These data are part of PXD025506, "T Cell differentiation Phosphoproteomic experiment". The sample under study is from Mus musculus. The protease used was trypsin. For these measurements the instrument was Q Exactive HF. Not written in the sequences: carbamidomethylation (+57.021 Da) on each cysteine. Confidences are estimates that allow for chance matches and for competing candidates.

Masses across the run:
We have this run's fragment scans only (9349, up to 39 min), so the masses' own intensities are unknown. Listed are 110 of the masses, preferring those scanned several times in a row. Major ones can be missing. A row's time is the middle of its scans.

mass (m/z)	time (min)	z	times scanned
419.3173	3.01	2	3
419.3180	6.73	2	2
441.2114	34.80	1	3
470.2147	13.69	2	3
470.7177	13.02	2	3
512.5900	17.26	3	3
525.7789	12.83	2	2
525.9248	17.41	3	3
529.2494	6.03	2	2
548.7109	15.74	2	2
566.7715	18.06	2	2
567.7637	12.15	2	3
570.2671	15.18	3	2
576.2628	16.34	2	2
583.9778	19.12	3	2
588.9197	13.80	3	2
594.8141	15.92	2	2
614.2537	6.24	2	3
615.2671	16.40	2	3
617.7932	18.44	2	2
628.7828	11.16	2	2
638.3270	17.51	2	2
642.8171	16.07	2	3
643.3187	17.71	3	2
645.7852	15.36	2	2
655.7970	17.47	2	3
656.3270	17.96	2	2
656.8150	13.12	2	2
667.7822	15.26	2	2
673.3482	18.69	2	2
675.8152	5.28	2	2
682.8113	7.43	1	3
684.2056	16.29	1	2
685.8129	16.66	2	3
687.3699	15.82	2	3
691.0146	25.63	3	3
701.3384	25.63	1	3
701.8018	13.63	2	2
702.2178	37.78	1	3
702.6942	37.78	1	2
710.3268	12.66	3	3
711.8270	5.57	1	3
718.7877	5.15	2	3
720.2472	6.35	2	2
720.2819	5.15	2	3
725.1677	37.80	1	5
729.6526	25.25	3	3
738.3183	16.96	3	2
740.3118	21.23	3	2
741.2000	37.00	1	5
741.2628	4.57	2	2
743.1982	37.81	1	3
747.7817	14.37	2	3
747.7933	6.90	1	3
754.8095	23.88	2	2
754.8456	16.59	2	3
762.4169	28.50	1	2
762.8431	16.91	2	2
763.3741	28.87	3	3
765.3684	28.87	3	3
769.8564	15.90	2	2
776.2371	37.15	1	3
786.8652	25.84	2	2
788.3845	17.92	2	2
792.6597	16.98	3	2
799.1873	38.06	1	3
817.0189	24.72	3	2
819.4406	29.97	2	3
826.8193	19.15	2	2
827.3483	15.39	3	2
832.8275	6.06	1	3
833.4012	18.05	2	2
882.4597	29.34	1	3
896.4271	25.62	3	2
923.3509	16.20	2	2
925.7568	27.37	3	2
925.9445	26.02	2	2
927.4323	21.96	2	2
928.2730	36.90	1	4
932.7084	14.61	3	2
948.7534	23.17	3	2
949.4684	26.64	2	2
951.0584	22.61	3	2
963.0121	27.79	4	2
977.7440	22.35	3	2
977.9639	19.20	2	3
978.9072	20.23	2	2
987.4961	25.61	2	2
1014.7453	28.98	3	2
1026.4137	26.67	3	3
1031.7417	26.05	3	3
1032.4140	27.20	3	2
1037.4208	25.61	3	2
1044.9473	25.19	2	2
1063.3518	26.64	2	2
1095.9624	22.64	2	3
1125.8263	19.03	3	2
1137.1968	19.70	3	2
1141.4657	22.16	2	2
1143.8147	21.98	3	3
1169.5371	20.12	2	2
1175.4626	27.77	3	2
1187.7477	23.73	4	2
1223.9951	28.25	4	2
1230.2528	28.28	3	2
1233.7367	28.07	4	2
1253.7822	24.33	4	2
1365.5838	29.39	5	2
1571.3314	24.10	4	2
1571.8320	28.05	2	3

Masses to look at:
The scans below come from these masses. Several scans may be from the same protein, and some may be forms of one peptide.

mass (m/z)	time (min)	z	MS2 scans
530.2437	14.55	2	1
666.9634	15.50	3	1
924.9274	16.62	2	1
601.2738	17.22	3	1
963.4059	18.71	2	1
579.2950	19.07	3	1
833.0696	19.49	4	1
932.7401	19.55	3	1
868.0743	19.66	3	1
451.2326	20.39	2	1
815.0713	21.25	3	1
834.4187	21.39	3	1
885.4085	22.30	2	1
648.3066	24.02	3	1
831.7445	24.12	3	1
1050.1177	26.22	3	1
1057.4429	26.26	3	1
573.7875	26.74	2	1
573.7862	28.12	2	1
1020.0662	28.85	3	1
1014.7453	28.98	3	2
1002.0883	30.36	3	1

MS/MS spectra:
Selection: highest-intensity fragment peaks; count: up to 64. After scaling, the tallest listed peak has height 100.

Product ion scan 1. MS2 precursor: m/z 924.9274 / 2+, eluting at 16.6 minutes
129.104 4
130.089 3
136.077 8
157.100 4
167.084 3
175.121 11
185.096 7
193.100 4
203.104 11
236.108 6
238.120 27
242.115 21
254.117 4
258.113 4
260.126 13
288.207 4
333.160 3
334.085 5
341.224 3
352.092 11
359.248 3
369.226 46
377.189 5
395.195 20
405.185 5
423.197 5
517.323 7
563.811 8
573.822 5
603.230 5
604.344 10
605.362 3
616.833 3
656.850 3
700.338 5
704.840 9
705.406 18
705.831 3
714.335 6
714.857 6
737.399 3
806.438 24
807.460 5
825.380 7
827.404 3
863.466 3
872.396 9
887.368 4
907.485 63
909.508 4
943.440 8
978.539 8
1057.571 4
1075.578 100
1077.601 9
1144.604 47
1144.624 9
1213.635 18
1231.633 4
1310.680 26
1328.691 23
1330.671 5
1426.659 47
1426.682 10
Suggested sequence: TTGYPSS[+79.9663]PATTTSGTALR
Estimated probability: 0.98
Source protein: Chromodomain-helicase-DNA-binding protein 8 (Chd8, Q09XV5)
Fragment annotation: 136.077 [Imm-Y], 175.121 [y1], 185.096 [b2-H2O], 203.104 [b2], 242.115 [b3-H2O], 260.126 [b3], 288.207 [y2], 352.092 [int PSS[+79.9663]], 359.248 [y3], 395.195 [a4], 405.185 [b4-H2O], 423.197 [b4], 604.344 [y6], 704.840 [y14-H2O(2+)], 705.406 [y7], 806.438 [y8], 907.485 [y9], 978.539 [y10], 1057.571 [y11-H2O], 1075.578 [y11], 1144.604 [y12-H3PO4], 1231.633 [y13-H3PO4], 1328.691 [y14-H3PO4], 1426.659 [y14]

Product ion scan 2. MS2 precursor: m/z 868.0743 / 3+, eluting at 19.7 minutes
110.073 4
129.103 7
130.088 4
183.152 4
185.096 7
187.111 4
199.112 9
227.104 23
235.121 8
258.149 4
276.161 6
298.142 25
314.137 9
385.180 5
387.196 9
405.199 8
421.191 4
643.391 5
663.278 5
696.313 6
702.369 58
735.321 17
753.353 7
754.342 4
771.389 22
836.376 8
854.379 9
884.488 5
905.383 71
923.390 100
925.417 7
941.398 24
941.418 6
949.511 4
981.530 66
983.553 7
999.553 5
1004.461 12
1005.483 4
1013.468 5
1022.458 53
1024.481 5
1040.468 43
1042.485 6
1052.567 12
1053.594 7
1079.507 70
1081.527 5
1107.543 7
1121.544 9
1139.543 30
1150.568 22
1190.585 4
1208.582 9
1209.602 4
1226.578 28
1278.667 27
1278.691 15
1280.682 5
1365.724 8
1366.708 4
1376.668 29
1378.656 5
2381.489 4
Suggested sequence: HPDASSTGTSVVSPEAPLS[+79.9663]PSIEEK
Estimated probability: 0.99
Source protein: NCK-associated protein 5 (Nckap5, E9QAE1)
Fragment annotation: 110.073 [Imm-H], 129.103 [y1-H2O], 130.088 [y1-NH3], 227.104 [int PE], 235.121 [b2], 258.149 [y2-H2O], 298.142 [int PEA], 314.137 [int SPE], 405.199 [y3], 421.191 [b4], 702.369 [y6], 753.353 [b16-H2O(2+)], 771.389 [y7-H3PO4], 854.379 [b9], 884.488 [y8-H3PO4], 923.390 [b10-H2O], 941.398 [b10], 981.530 [y9-H3PO4], 1004.461 [y19(2+)], 1022.458 [b11-H2O], 1040.468 [b11], 1052.567 [y10-H3PO4], 1079.507 [y9], 1121.544 [b12-H2O], 1139.543 [b12], 1226.578 [b13], 1278.667 [y12-H3PO4]

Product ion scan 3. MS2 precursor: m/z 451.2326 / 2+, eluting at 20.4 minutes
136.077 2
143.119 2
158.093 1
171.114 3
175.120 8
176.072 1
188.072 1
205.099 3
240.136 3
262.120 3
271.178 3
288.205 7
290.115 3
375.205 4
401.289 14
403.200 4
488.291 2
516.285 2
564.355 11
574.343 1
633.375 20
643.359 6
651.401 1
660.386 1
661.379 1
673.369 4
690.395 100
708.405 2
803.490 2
Suggested sequence: LGS[+79.9663]YLIR
Estimated probability: 0.99
Source protein: Nuclear autoantigen Sp-100 (Sp100, O35892)
Fragment annotation: 136.077 [Imm-Y], 143.119 [a2], 158.093 [y1-NH3], 171.114 [b2], 175.120 [y1], 240.136 [b3-H3PO4], 271.178 [y2-NH3], 288.205 [y2], 401.289 [y3], 403.200 [b4-H3PO4], 516.285 [b5-H3PO4], 564.355 [y4], 633.375 [y5-H3PO4], 690.395 [y6-H3PO4]

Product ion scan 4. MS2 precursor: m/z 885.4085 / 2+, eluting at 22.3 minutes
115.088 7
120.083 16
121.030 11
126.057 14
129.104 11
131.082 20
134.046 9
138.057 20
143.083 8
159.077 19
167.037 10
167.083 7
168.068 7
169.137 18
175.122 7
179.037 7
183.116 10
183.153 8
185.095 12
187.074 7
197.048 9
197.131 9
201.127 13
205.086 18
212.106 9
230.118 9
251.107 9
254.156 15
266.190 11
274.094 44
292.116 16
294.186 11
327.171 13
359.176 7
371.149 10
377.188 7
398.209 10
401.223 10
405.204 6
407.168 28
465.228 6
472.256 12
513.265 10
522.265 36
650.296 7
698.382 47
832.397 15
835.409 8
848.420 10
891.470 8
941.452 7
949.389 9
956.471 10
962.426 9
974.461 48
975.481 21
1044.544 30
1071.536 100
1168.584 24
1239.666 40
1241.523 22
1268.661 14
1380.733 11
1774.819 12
Suggested sequence: AASFLKDDGS[+79.9663]PPVLSAD
Estimated probability: 0.99
Source protein: Serine/threonine-protein kinase RIO3 (Riok3, Q9DBU3)
Fragment annotation: 115.088 [a2], 120.083 [Imm-F], 134.046 [y1], 143.083 [b2], 187.074 [y2-H2O], 205.086 [y2], 212.106 [b3-H2O], 230.118 [b3], 292.116 [y3], 294.186 [int PPV], 359.176 [b4-H2O], 377.188 [b4], 405.204 [y4], 472.256 [b5-H2O], 698.382 [y7], 848.420 [b8], 974.461 [b10-H3PO4], 1071.536 [b11-H3PO4], 1168.584 [b12-H3PO4], 1380.733 [b14-H3PO4]

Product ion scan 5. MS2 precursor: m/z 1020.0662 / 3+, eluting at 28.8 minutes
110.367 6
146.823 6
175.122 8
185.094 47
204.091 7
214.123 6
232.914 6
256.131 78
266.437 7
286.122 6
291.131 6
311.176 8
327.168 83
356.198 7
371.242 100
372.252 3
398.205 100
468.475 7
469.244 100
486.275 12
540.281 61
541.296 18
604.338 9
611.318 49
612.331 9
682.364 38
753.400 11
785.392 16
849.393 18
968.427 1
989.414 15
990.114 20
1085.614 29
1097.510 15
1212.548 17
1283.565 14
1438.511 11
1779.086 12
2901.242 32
Suggested sequence: AAAAAAAAAAAAGDS[+79.9663]DS[+79.9663]WDADTFSM[+15.9949]EDPVR
Estimated probability: 0.60
Source protein: Eukaryotic translation initiation factor 3 subunit J-B (Eif3j2, Q66JS6), if the peptide is right
Fragment annotation: 175.122 [y1], 214.123 [b3], 356.198 [b5], 371.242 [y3], 469.244 [y4-NH3], 486.275 [y4], 785.392 [y7-CH4SO], 849.393 [y7], 1097.510 [y9], 1212.548 [y10], 1283.565 [y11]

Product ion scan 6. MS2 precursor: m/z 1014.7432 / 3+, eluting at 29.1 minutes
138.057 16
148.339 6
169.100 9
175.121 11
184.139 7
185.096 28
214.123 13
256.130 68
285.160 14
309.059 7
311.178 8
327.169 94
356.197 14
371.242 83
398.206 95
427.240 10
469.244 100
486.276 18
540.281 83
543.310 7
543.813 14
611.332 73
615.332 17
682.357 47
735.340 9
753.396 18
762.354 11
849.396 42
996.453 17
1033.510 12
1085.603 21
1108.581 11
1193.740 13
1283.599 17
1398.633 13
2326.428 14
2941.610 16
Suggested sequence: AAAAAAAAAAAAGDSDSWDADT[+79.9663]FS[+79.9663]MEDPVR
Estimated probability: 0.50
Source protein: Eukaryotic translation initiation factor 3 subunit J-B (Eif3j2, Q66JS6), if the peptide is right
Fragment annotation: 175.121 [y1], 214.123 [b3], 285.160 [b4], 356.197 [b5], 371.242 [y3], 427.240 [b6], 469.244 [y4-NH3], 486.276 [y4]

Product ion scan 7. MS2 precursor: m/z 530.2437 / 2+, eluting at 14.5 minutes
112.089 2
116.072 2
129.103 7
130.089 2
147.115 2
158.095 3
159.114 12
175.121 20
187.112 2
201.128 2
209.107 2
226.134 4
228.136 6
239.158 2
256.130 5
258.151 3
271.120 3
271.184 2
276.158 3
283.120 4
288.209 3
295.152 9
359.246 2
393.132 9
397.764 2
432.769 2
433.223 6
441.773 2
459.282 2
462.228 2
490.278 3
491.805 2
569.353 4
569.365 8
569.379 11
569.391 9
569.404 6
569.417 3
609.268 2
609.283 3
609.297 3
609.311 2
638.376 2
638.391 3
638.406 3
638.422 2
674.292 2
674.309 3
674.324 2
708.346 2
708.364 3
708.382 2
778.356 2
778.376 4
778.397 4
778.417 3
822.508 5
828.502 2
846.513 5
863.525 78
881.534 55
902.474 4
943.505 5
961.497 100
Suggested sequence: unassigned

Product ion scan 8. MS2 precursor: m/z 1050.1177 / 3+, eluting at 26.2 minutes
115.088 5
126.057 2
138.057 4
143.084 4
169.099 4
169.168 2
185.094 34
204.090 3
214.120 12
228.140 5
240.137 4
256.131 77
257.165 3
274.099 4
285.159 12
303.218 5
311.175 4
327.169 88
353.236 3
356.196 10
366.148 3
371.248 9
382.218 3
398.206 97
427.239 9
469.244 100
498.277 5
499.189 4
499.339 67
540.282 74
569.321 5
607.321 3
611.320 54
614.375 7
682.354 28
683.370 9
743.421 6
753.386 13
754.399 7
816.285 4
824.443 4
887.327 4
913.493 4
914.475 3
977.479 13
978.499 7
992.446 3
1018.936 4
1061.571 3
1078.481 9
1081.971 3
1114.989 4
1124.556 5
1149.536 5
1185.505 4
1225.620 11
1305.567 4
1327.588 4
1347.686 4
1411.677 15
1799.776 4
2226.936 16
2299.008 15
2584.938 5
Suggested sequence: [+42.0106]-AAAAAAAAAAAAGDS[+79.9663]DSWDADTFSM[+15.9949]EDPVRK
Estimated probability: 0.60
Other candidates: [+42.0106]-AAAAAAAAAAAAGDSDS[+79.9663]WDADTFSM[+15.9949]EDPVRK (confidence 0.30); [+42.0106]-AAAAAAAAAAAAGDSDSWDADT[+79.9663]FSM[+15.9949]EDPVRK (confidence 0.10)
Localization is not certain.
Source protein: Eukaryotic translation initiation factor 3 subunit J-B (Eif3j2, Q66JS6)
Fragment annotation (first sequence): 115.088 [int AA-CO], 143.084 [int AA], 185.094 [b2], 214.120 [int AAA], 256.131 [b3], 285.159 [int AAAA], 303.218 [y2], 327.169 [b4], 398.206 [b5], 469.244 [b6], 499.339 [y4], 540.282 [b7], 611.320 [b8], 682.354 [b9], 977.479 [y8], 1124.556 [y9], 2226.936 [y20-H3PO4]

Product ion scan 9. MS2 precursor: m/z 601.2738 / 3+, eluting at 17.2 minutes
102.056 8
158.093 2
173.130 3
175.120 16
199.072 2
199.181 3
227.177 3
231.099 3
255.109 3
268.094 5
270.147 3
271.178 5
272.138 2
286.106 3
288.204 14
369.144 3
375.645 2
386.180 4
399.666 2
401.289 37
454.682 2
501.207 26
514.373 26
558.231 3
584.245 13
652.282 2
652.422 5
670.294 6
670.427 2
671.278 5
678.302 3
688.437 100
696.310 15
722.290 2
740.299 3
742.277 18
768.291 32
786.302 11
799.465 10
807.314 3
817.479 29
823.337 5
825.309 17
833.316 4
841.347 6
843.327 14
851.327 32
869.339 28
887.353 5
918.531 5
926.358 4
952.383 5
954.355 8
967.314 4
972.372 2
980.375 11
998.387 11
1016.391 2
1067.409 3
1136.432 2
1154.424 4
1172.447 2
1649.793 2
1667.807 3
Suggested sequence: DRGGDT[+79.9663]SDTESSIIIR
Estimated probability: 0.50
Other candidates: DRGGDTS[+79.9663]DTESSIIIR (confidence 0.45)
Localization is not certain.
Source protein: Nuclear autoantigen Sp-100 (Sp100, O35892)
Fragment annotation (first sequence): 102.056 [Imm-E], 158.093 [y1-NH3], 175.120 [y1], 199.181 [int II-CO], 227.177 [int II], 231.099 [int TE], 255.109 [b2-NH3], 271.178 [y2-NH3], 272.138 [b2], 288.204 [y2], 386.180 [b4], 401.289 [y3], 501.207 [b5], 514.373 [y4], 584.245 [b6-H3PO4], 652.282 [b13-H3PO4(2+)], 670.427 [y6-H2O], 671.278 [b7-H3PO4], 688.437 [y6], 786.302 [b8-H3PO4], 799.465 [y7-H2O], 817.479 [y7], 887.353 [b9-H3PO4], 918.531 [y8], 967.314 [b9-H2O], 1016.391 [b10-H3PO4]

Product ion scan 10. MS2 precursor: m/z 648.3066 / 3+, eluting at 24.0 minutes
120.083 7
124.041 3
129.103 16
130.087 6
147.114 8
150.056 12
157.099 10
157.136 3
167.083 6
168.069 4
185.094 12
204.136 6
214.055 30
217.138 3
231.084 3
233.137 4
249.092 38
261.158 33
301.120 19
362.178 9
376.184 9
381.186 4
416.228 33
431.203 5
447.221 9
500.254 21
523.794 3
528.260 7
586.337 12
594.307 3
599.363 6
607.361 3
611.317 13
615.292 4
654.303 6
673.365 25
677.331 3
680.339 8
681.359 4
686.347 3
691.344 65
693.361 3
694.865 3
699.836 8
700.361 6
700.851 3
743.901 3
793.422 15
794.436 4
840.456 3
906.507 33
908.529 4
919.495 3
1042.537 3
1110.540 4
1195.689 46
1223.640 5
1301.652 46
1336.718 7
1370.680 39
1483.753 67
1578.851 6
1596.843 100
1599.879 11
Suggested sequence: TM[+15.9949]IIS[+79.9663]PERLDPFADGGK
Estimated probability: 0.99
Source protein: Splicing factor 3B subunit 1 (Sf3b1, Q99NB9)
Fragment annotation: 120.083 [Imm-F], 129.103 [y1-H2O], 130.087 [y1-NH3], 147.114 [y1], 185.094 [b2-CH4SO], 204.136 [y2], 231.084 [b2-H2O], 249.092 [b2], 261.158 [y3], 362.178 [b3], 376.184 [y4], 447.221 [y5], 611.317 [int PERLD], 691.344 [y7], 1301.652 [y12], 1370.680 [y13-H3PO4], 1483.753 [y14-H3PO4], 1596.843 [y15-H3PO4]

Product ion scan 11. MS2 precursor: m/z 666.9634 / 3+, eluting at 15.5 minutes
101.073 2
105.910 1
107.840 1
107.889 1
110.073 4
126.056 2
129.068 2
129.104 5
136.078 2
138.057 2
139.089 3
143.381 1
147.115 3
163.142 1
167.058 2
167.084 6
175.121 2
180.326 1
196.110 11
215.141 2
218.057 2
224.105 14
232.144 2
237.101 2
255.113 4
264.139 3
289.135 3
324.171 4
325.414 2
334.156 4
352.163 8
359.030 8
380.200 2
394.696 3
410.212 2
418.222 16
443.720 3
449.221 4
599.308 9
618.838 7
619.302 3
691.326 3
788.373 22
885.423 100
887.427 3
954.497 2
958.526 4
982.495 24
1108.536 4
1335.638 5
Suggested sequence: no confident match

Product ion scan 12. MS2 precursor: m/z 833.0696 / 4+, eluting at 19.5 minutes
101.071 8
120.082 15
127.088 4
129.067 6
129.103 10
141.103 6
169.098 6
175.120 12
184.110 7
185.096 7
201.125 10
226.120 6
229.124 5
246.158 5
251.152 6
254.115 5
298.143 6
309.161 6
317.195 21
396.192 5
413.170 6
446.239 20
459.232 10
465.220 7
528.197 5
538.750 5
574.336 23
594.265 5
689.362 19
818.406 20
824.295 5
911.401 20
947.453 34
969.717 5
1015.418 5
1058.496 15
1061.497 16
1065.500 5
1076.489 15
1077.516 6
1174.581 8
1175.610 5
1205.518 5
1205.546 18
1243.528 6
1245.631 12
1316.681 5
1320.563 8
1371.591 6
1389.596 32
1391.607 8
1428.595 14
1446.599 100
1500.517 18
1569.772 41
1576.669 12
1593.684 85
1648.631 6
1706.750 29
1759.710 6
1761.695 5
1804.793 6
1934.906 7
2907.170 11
Suggested sequence: unidentified

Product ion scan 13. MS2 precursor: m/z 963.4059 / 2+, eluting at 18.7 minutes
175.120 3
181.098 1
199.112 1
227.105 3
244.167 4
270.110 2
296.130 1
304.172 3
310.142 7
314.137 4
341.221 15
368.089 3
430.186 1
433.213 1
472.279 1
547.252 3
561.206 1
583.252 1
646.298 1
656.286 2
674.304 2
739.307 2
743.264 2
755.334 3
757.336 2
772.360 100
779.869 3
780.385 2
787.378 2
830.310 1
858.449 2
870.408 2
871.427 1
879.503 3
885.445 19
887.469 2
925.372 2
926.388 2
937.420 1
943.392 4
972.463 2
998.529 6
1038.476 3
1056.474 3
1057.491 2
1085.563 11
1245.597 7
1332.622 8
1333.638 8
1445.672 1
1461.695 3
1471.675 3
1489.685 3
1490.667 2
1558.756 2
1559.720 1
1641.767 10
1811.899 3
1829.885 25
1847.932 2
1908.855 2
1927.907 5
Suggested sequence: DAT[+79.9663]PESCSLLPQNEER
Estimated probability: 0.99
Source protein: Nuclear autoantigen Sp-100 (Sp100, O35892)
Fragment annotation: 175.120 [y1], 227.105 [int PE], 270.110 [b3-H3PO4], 314.137 [int PES], 368.089 [b3], 547.252 [y4], 743.264 [b7-H3PO4], 755.334 [y6-NH3], 772.360 [y6], 779.869 [y13(2+)], 830.310 [b8-H3PO4], 885.445 [y7], 943.392 [b9-H3PO4], 998.529 [y8], 1056.474 [b10-H3PO4], 1085.563 [y9], 1245.597 [y10], 1332.622 [y11], 1641.767 [y14-H3PO4]

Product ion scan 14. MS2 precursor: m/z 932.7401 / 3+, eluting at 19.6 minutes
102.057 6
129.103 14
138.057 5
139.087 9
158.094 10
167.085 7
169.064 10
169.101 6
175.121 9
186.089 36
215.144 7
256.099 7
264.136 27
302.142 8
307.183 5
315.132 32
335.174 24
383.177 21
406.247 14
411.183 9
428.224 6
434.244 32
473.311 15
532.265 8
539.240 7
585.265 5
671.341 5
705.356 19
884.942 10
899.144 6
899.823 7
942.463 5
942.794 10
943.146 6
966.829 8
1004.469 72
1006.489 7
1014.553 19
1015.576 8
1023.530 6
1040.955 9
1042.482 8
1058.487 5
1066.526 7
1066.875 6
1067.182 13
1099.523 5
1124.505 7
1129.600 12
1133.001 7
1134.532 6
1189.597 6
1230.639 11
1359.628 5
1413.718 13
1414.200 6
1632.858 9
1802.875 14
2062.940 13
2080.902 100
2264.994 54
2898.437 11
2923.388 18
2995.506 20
Suggested sequence: S[+79.9663]PPAVPSPPSSTDHSSQFANFNDSSR
Estimated probability: 0.60
Source protein: Probable helicase with zinc finger domain (Helz, Q6DFV5), if the peptide is right
Fragment annotation: 158.094 [y1-NH3], 167.085 [b2-H3PO4], 175.121 [y1], 264.136 [b3-H3PO4], 335.174 [b4-H3PO4], 411.183 [y7-H2O(2+)], 434.244 [b5-H3PO4], 1040.955 [y19(2+)], 1124.505 [y21-NH3(2+)], 1133.001 [y21(2+)], 2080.902 [y19], 2264.994 [y21]

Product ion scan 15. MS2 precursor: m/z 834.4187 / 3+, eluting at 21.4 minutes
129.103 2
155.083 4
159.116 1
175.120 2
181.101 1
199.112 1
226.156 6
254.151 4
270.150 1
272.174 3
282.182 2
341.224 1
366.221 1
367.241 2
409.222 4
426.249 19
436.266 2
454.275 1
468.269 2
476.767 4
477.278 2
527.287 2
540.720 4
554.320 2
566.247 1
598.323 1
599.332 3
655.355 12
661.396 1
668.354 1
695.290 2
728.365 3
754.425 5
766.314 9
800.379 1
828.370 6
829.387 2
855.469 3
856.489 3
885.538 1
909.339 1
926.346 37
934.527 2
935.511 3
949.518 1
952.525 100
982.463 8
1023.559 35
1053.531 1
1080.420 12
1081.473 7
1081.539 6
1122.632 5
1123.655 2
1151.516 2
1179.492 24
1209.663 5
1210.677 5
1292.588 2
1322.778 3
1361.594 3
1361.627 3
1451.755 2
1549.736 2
Suggested sequence: RLS[+79.9663]EEACPGVLSVAPTVTQPPGR
Estimated probability: 0.99
Source protein: A-kinase anchor protein 1, mitochondrial (Akap1, O08715)
Fragment annotation: 155.083 [int PG], 175.120 [y1], 254.151 [int PGV], 409.222 [y4-NH3], 426.249 [y4], 476.767 [y9(2+)], 527.287 [int PTVTQ], 540.720 [b9(2+)], 655.355 [y6], 754.425 [y7], 766.314 [b6], 828.370 [b7-H3PO4], 855.469 [y8], 926.346 [b7], 934.527 [y9-H2O], 935.511 [y9-NH3], 952.525 [y9], 1023.559 [y10], 1080.420 [b9], 1122.632 [y11], 1179.492 [b10], 1209.663 [y12], 1292.588 [b11], 1361.594 [b12-H2O], 1451.755 [b14-H3PO4], 1549.736 [b14]

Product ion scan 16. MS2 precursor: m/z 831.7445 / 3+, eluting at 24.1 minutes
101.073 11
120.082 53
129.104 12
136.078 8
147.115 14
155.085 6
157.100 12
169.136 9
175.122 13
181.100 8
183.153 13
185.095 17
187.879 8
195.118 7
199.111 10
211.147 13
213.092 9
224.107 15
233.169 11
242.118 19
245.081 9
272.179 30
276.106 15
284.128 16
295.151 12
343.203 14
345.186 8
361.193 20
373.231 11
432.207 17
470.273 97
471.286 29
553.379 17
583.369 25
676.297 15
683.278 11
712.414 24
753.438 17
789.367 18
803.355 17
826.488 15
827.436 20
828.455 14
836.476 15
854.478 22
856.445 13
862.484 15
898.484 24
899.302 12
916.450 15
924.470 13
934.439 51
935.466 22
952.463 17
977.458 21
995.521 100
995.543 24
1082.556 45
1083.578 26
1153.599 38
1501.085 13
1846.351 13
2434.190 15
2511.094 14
Suggested sequence: RLSIDS[+79.9663]SLPSGFASPADELPPTR
Estimated probability: 0.45
Other candidates: RLS[+79.9663]IDSSLPSGFASPADELPPTR (confidence 0.25); RLSIDSS[+79.9663]LPSGFASPADELPPTR (confidence 0.15)
Localization is not certain.
Source protein: NCK-associated protein 5 (Nckap5, E9QAE1)
Fragment annotation (first sequence): 120.082 [Imm-F], 175.122 [y1], 224.107 [int PSG-H2O], 242.118 [int PSG], 284.128 [int PAD], 373.231 [y3], 470.273 [y4], 583.369 [y5], 712.414 [y6], 789.367 [b15-H2O(2+)], 827.436 [y7], 854.478 [b8-H3PO4], 898.484 [y8], 924.470 [a8], 934.439 [b8-H2O], 952.463 [b8], 995.521 [y9], 1082.556 [y10], 1153.599 [y11]

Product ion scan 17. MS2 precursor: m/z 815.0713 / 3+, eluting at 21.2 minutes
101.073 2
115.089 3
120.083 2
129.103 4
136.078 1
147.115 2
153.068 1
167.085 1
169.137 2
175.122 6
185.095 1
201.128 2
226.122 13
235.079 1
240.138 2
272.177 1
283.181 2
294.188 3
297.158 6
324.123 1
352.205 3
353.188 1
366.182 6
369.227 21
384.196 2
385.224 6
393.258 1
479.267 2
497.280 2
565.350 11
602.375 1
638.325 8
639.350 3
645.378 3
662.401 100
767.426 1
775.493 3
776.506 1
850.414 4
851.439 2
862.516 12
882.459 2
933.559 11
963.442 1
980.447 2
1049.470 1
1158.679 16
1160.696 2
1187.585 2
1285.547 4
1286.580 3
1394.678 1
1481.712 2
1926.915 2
Suggested sequence: VERPSS[+79.9663]PFSM[+15.9949]APQASLPPVPPR
Estimated probability: 0.75
Other candidates: VERPS[+79.9663]SPFSM[+15.9949]APQASLPPVPPR (confidence 0.25)
Localization is not certain.
Source protein: E3 ubiquitin-protein ligase CBL (Cbl, P22682)
Fragment annotation (first sequence): 101.073 [Imm-Q], 120.083 [Imm-F], 167.085 [int PS-H2O], 175.122 [y1], 185.095 [int PS], 201.128 [a2], 226.122 [int PQ], 235.079 [int SM[+15.9949]], 272.177 [y2], 283.181 [y5(2+)], 294.188 [int PPV], 297.158 [int APQ], 352.205 [y3-NH3], 369.227 [y3], 384.196 [int PQAS], 385.224 [b3], 497.280 [int PQASL], 565.350 [y5], 638.325 [b6-H3PO4], 645.378 [y6-NH3], 662.401 [y6], 775.493 [y7], 862.516 [y8], 882.459 [b8-H3PO4], 933.559 [y9], 980.447 [b8], 1049.470 [b9-H2O], 1158.679 [y11], 1187.585 [b11-H3PO4], 1285.547 [b11]

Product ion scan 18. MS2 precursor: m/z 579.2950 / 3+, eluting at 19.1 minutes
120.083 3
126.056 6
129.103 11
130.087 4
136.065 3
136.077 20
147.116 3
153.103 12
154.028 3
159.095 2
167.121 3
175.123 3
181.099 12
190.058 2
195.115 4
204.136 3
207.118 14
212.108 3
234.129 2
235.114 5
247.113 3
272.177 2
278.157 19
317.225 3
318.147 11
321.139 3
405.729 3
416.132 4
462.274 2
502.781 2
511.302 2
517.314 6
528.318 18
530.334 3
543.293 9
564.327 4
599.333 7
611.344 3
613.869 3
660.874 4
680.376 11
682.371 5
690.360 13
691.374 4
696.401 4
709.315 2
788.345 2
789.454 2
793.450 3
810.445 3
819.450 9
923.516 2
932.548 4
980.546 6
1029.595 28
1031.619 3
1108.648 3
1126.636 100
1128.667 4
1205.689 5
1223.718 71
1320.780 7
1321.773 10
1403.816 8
Suggested sequence: AYT[+79.9663]PPPPLGPHPNLGK
Estimated probability: 0.99
Source protein: Probable helicase with zinc finger domain (Helz, Q6DFV5)
Fragment annotation: 129.103 [y1-H2O], 130.087 [y1-NH3], 136.077 [Imm-Y], 147.116 [y1], 204.136 [y2], 207.118 [a2], 235.114 [b2], 317.225 [y3], 318.147 [b3-H3PO4], 416.132 [b3], 462.274 [int PPPLG], 528.318 [y5], 599.333 [int PPLGPH], 660.874 [y13(2+)], 819.450 [y8], 932.548 [y9], 1029.595 [y10], 1126.636 [y11], 1223.718 [y12], 1403.816 [y14-H3PO4]

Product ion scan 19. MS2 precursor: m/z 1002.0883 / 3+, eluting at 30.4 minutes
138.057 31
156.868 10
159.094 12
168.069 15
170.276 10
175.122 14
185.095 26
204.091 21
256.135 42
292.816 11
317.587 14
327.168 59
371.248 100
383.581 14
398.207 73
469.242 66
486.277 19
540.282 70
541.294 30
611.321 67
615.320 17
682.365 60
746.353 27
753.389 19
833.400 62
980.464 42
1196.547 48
Suggested sequence: [+42.0106]-AAAAAAAAAAAAGDSDS[+79.9663]WDADTFSMEDPVR
Estimated probability: 0.50
Other candidates: [+42.0106]-AAAAAAAAAAAAGDS[+79.9663]DSWDADTFSMEDPVR (confidence 0.35)
Localization is not certain.
Source protein: Eukaryotic translation initiation factor 3 subunit J-B (Eif3j2, Q66JS6)
Fragment annotation (first sequence): 159.094 [Imm-W], 175.122 [y1], 185.095 [b2], 256.135 [b3], 327.168 [b4], 371.248 [y3], 398.207 [b5], 469.242 [b6], 486.277 [y4], 540.282 [b7], 611.321 [b8], 615.320 [y5], 682.365 [b9], 746.353 [y6], 753.389 [b10], 833.400 [y7], 980.464 [y8], 1196.547 [y10]

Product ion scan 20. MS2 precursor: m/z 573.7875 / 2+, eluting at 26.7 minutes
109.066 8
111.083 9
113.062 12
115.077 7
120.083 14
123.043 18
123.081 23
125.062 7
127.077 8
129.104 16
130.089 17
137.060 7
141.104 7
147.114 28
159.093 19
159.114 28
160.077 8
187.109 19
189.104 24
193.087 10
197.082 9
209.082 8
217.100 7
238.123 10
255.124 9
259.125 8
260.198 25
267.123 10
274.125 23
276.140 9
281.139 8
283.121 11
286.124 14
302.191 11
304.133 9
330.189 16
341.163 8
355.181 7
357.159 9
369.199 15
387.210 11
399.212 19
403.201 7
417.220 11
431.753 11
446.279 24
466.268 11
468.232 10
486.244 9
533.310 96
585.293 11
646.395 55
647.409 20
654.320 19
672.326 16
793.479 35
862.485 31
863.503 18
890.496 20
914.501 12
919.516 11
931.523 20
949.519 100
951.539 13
Suggested sequence: VSS[+79.9663]FLSWIK
Estimated probability: 0.99
Source protein: Granzyme B(G,H) (Gzmb, P04187)
Fragment annotation: 120.083 [Imm-F], 129.104 [y1-H2O], 130.089 [y1-NH3], 147.114 [y1], 159.093 [Imm-W], 159.114 [a2], 187.109 [b2], 260.198 [y2], 403.201 [b4-H3PO4], 446.279 [y3], 533.310 [y4], 646.395 [y5], 862.485 [y7-H3PO4], 949.519 [y8-H3PO4]

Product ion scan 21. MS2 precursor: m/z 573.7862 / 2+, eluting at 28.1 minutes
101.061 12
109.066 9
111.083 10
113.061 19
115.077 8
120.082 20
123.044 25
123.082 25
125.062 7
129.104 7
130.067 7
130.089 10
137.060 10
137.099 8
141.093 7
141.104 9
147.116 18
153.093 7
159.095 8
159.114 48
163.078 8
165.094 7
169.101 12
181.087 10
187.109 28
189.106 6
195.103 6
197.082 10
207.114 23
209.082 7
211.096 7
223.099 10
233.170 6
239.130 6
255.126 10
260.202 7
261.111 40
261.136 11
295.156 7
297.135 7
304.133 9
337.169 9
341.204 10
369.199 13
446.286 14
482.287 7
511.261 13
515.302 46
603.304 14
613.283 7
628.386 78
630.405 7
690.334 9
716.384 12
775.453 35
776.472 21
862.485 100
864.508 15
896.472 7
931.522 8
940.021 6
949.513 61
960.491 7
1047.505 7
The same precursor as scan 20. A modification may sit on another residue here, which would move the fragments between the two sites. Recurring here: scan 20's b2, y1, y2 and y3.
Suggested sequence: VSSFLS[+79.9663]WIK
Estimated probability: 0.99
Source protein: Granzyme B(G,H) (Gzmb, P04187)
Fragment annotation: 120.082 [Imm-F], 129.104 [y1-H2O], 130.089 [y1-NH3], 147.116 [y1], 159.095 [Imm-W], 159.114 [a2], 169.101 [b2-H2O], 187.109 [b2], 260.202 [y2], 446.286 [y3], 515.302 [y4-H3PO4], 603.304 [b6-H3PO4], 613.283 [y4], 628.386 [y5-H3PO4], 775.453 [y6-H3PO4], 862.485 [y7-H3PO4], 949.513 [y8-H3PO4], 960.491 [y7], 1047.505 [y8]

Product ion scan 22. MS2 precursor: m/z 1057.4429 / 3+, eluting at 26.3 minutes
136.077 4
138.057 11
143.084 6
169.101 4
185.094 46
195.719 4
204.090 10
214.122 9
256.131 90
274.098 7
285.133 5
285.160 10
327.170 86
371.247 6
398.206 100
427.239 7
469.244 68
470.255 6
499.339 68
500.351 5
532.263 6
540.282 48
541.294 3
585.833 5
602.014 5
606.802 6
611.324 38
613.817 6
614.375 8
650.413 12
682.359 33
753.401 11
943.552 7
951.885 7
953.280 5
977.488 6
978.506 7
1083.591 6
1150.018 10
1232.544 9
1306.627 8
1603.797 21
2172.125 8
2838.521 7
Suggested sequence: AAAAAAAAAAAAGDSDSWDADT[+79.9663]FS[+79.9663]MEDPVRK
Estimated probability: 0.15
Other candidates: AAAAAAAAAAAAGDSDS[+79.9663]WDADTFS[+79.9663]MEDPVRK (confidence 0.15); AAAAAAAAAAAAGDS[+79.9663]DSWDADTFS[+79.9663]MEDPVRK (confidence 0.15); AAAAAAAAAAAAGDSDS[+79.9663]WDADT[+79.9663]FSMEDPVRK (confidence 0.05)
Localization is not certain.
Source protein: Eukaryotic translation initiation factor 3 subunit J-B (Eif3j2, Q66JS6), if the peptide is right
Fragment annotation (first sequence): 143.084 [b2], 214.122 [b3], 285.160 [b4], 499.339 [y4]

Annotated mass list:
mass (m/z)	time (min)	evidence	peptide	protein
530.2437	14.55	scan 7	unknown	-
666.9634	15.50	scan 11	unknown	-
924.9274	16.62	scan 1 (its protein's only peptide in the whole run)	TTGYPSS[+79.9663]PATTTSGTALR	Chd8 (rests on one peptide)
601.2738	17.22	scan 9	DRGGDT[+79.9663]SDTESSIIIR (site uncertain)	Sp100
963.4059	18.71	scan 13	DAT[+79.9663]PESCSLLPQNEER	Sp100
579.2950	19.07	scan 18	AYT[+79.9663]PPPPLGPHPNLGK	Helz
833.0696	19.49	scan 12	unknown	-
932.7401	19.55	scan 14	S[+79.9663]PPAVPSPPSSTDHSSQFANFNDSSR (uncertain)	Helz, if the peptide is right
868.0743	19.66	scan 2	HPDASSTGTSVVSPEAPLS[+79.9663]PSIEEK	Nckap5
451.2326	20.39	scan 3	LGS[+79.9663]YLIR	Sp100
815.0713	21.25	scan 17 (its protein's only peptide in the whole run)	VERPSS[+79.9663]PFSM[+15.9949]APQASLPPVPPR (site uncertain)	Cbl (rests on one peptide)
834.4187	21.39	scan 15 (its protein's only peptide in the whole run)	RLS[+79.9663]EEACPGVLSVAPTVTQPPGR	Akap1 (rests on one peptide)
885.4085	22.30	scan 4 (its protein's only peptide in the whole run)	AASFLKDDGS[+79.9663]PPVLSAD	Riok3 (rests on one peptide)
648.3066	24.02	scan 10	TM[+15.9949]IIS[+79.9663]PERLDPFADGGK	Sf3b1
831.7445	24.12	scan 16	RLSIDS[+79.9663]SLPSGFASPADELPPTR (site uncertain)	Nckap5
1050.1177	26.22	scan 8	[+42.0106]-AAAAAAAAAAAAGDS[+79.9663]DSWDADTFSM[+15.9949]EDPVRK (site uncertain)	Eif3j2
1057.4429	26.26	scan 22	AAAAAAAAAAAAGDSDSWDADT[+79.9663]FS[+79.9663]MEDPVRK (only a guess)	Eif3j2, if the peptide is right
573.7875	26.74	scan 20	VSS[+79.9663]FLSWIK	Gzmb
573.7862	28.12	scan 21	VSSFLS[+79.9663]WIK	Gzmb
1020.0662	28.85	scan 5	AAAAAAAAAAAAGDS[+79.9663]DS[+79.9663]WDADTFSM[+15.9949]EDPVR (uncertain)	Eif3j2, if the peptide is right
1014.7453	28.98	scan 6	AAAAAAAAAAAAGDSDSWDADT[+79.9663]FS[+79.9663]MEDPVR (uncertain)	Eif3j2, if the peptide is right
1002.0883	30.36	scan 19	[+42.0106]-AAAAAAAAAAAAGDSDS[+79.9663]WDADTFSMEDPVR (site uncertain)	Eif3j2

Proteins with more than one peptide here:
- Scans 2 and 16: 2 peptides of NCK-associated protein 5 (Nckap5, E9QAE1). These scans cover residues 343-365 and 1414-1438 of its 1909 residues.
- Scans 3, 9 and 13: 3 peptides of Nuclear autoantigen Sp-100 (Sp100, O35892). These scans cover residues 207-222, 308-323 and 336-342 of its 482 residues.
- Scans 8 and 19: 2 peptides of Eukaryotic translation initiation factor 3 subunit J-B (Eif3j2, Q66JS6). These scans cover residues 2-32 of its 263 residues. Scans 5, 6 and 22 may belong here too.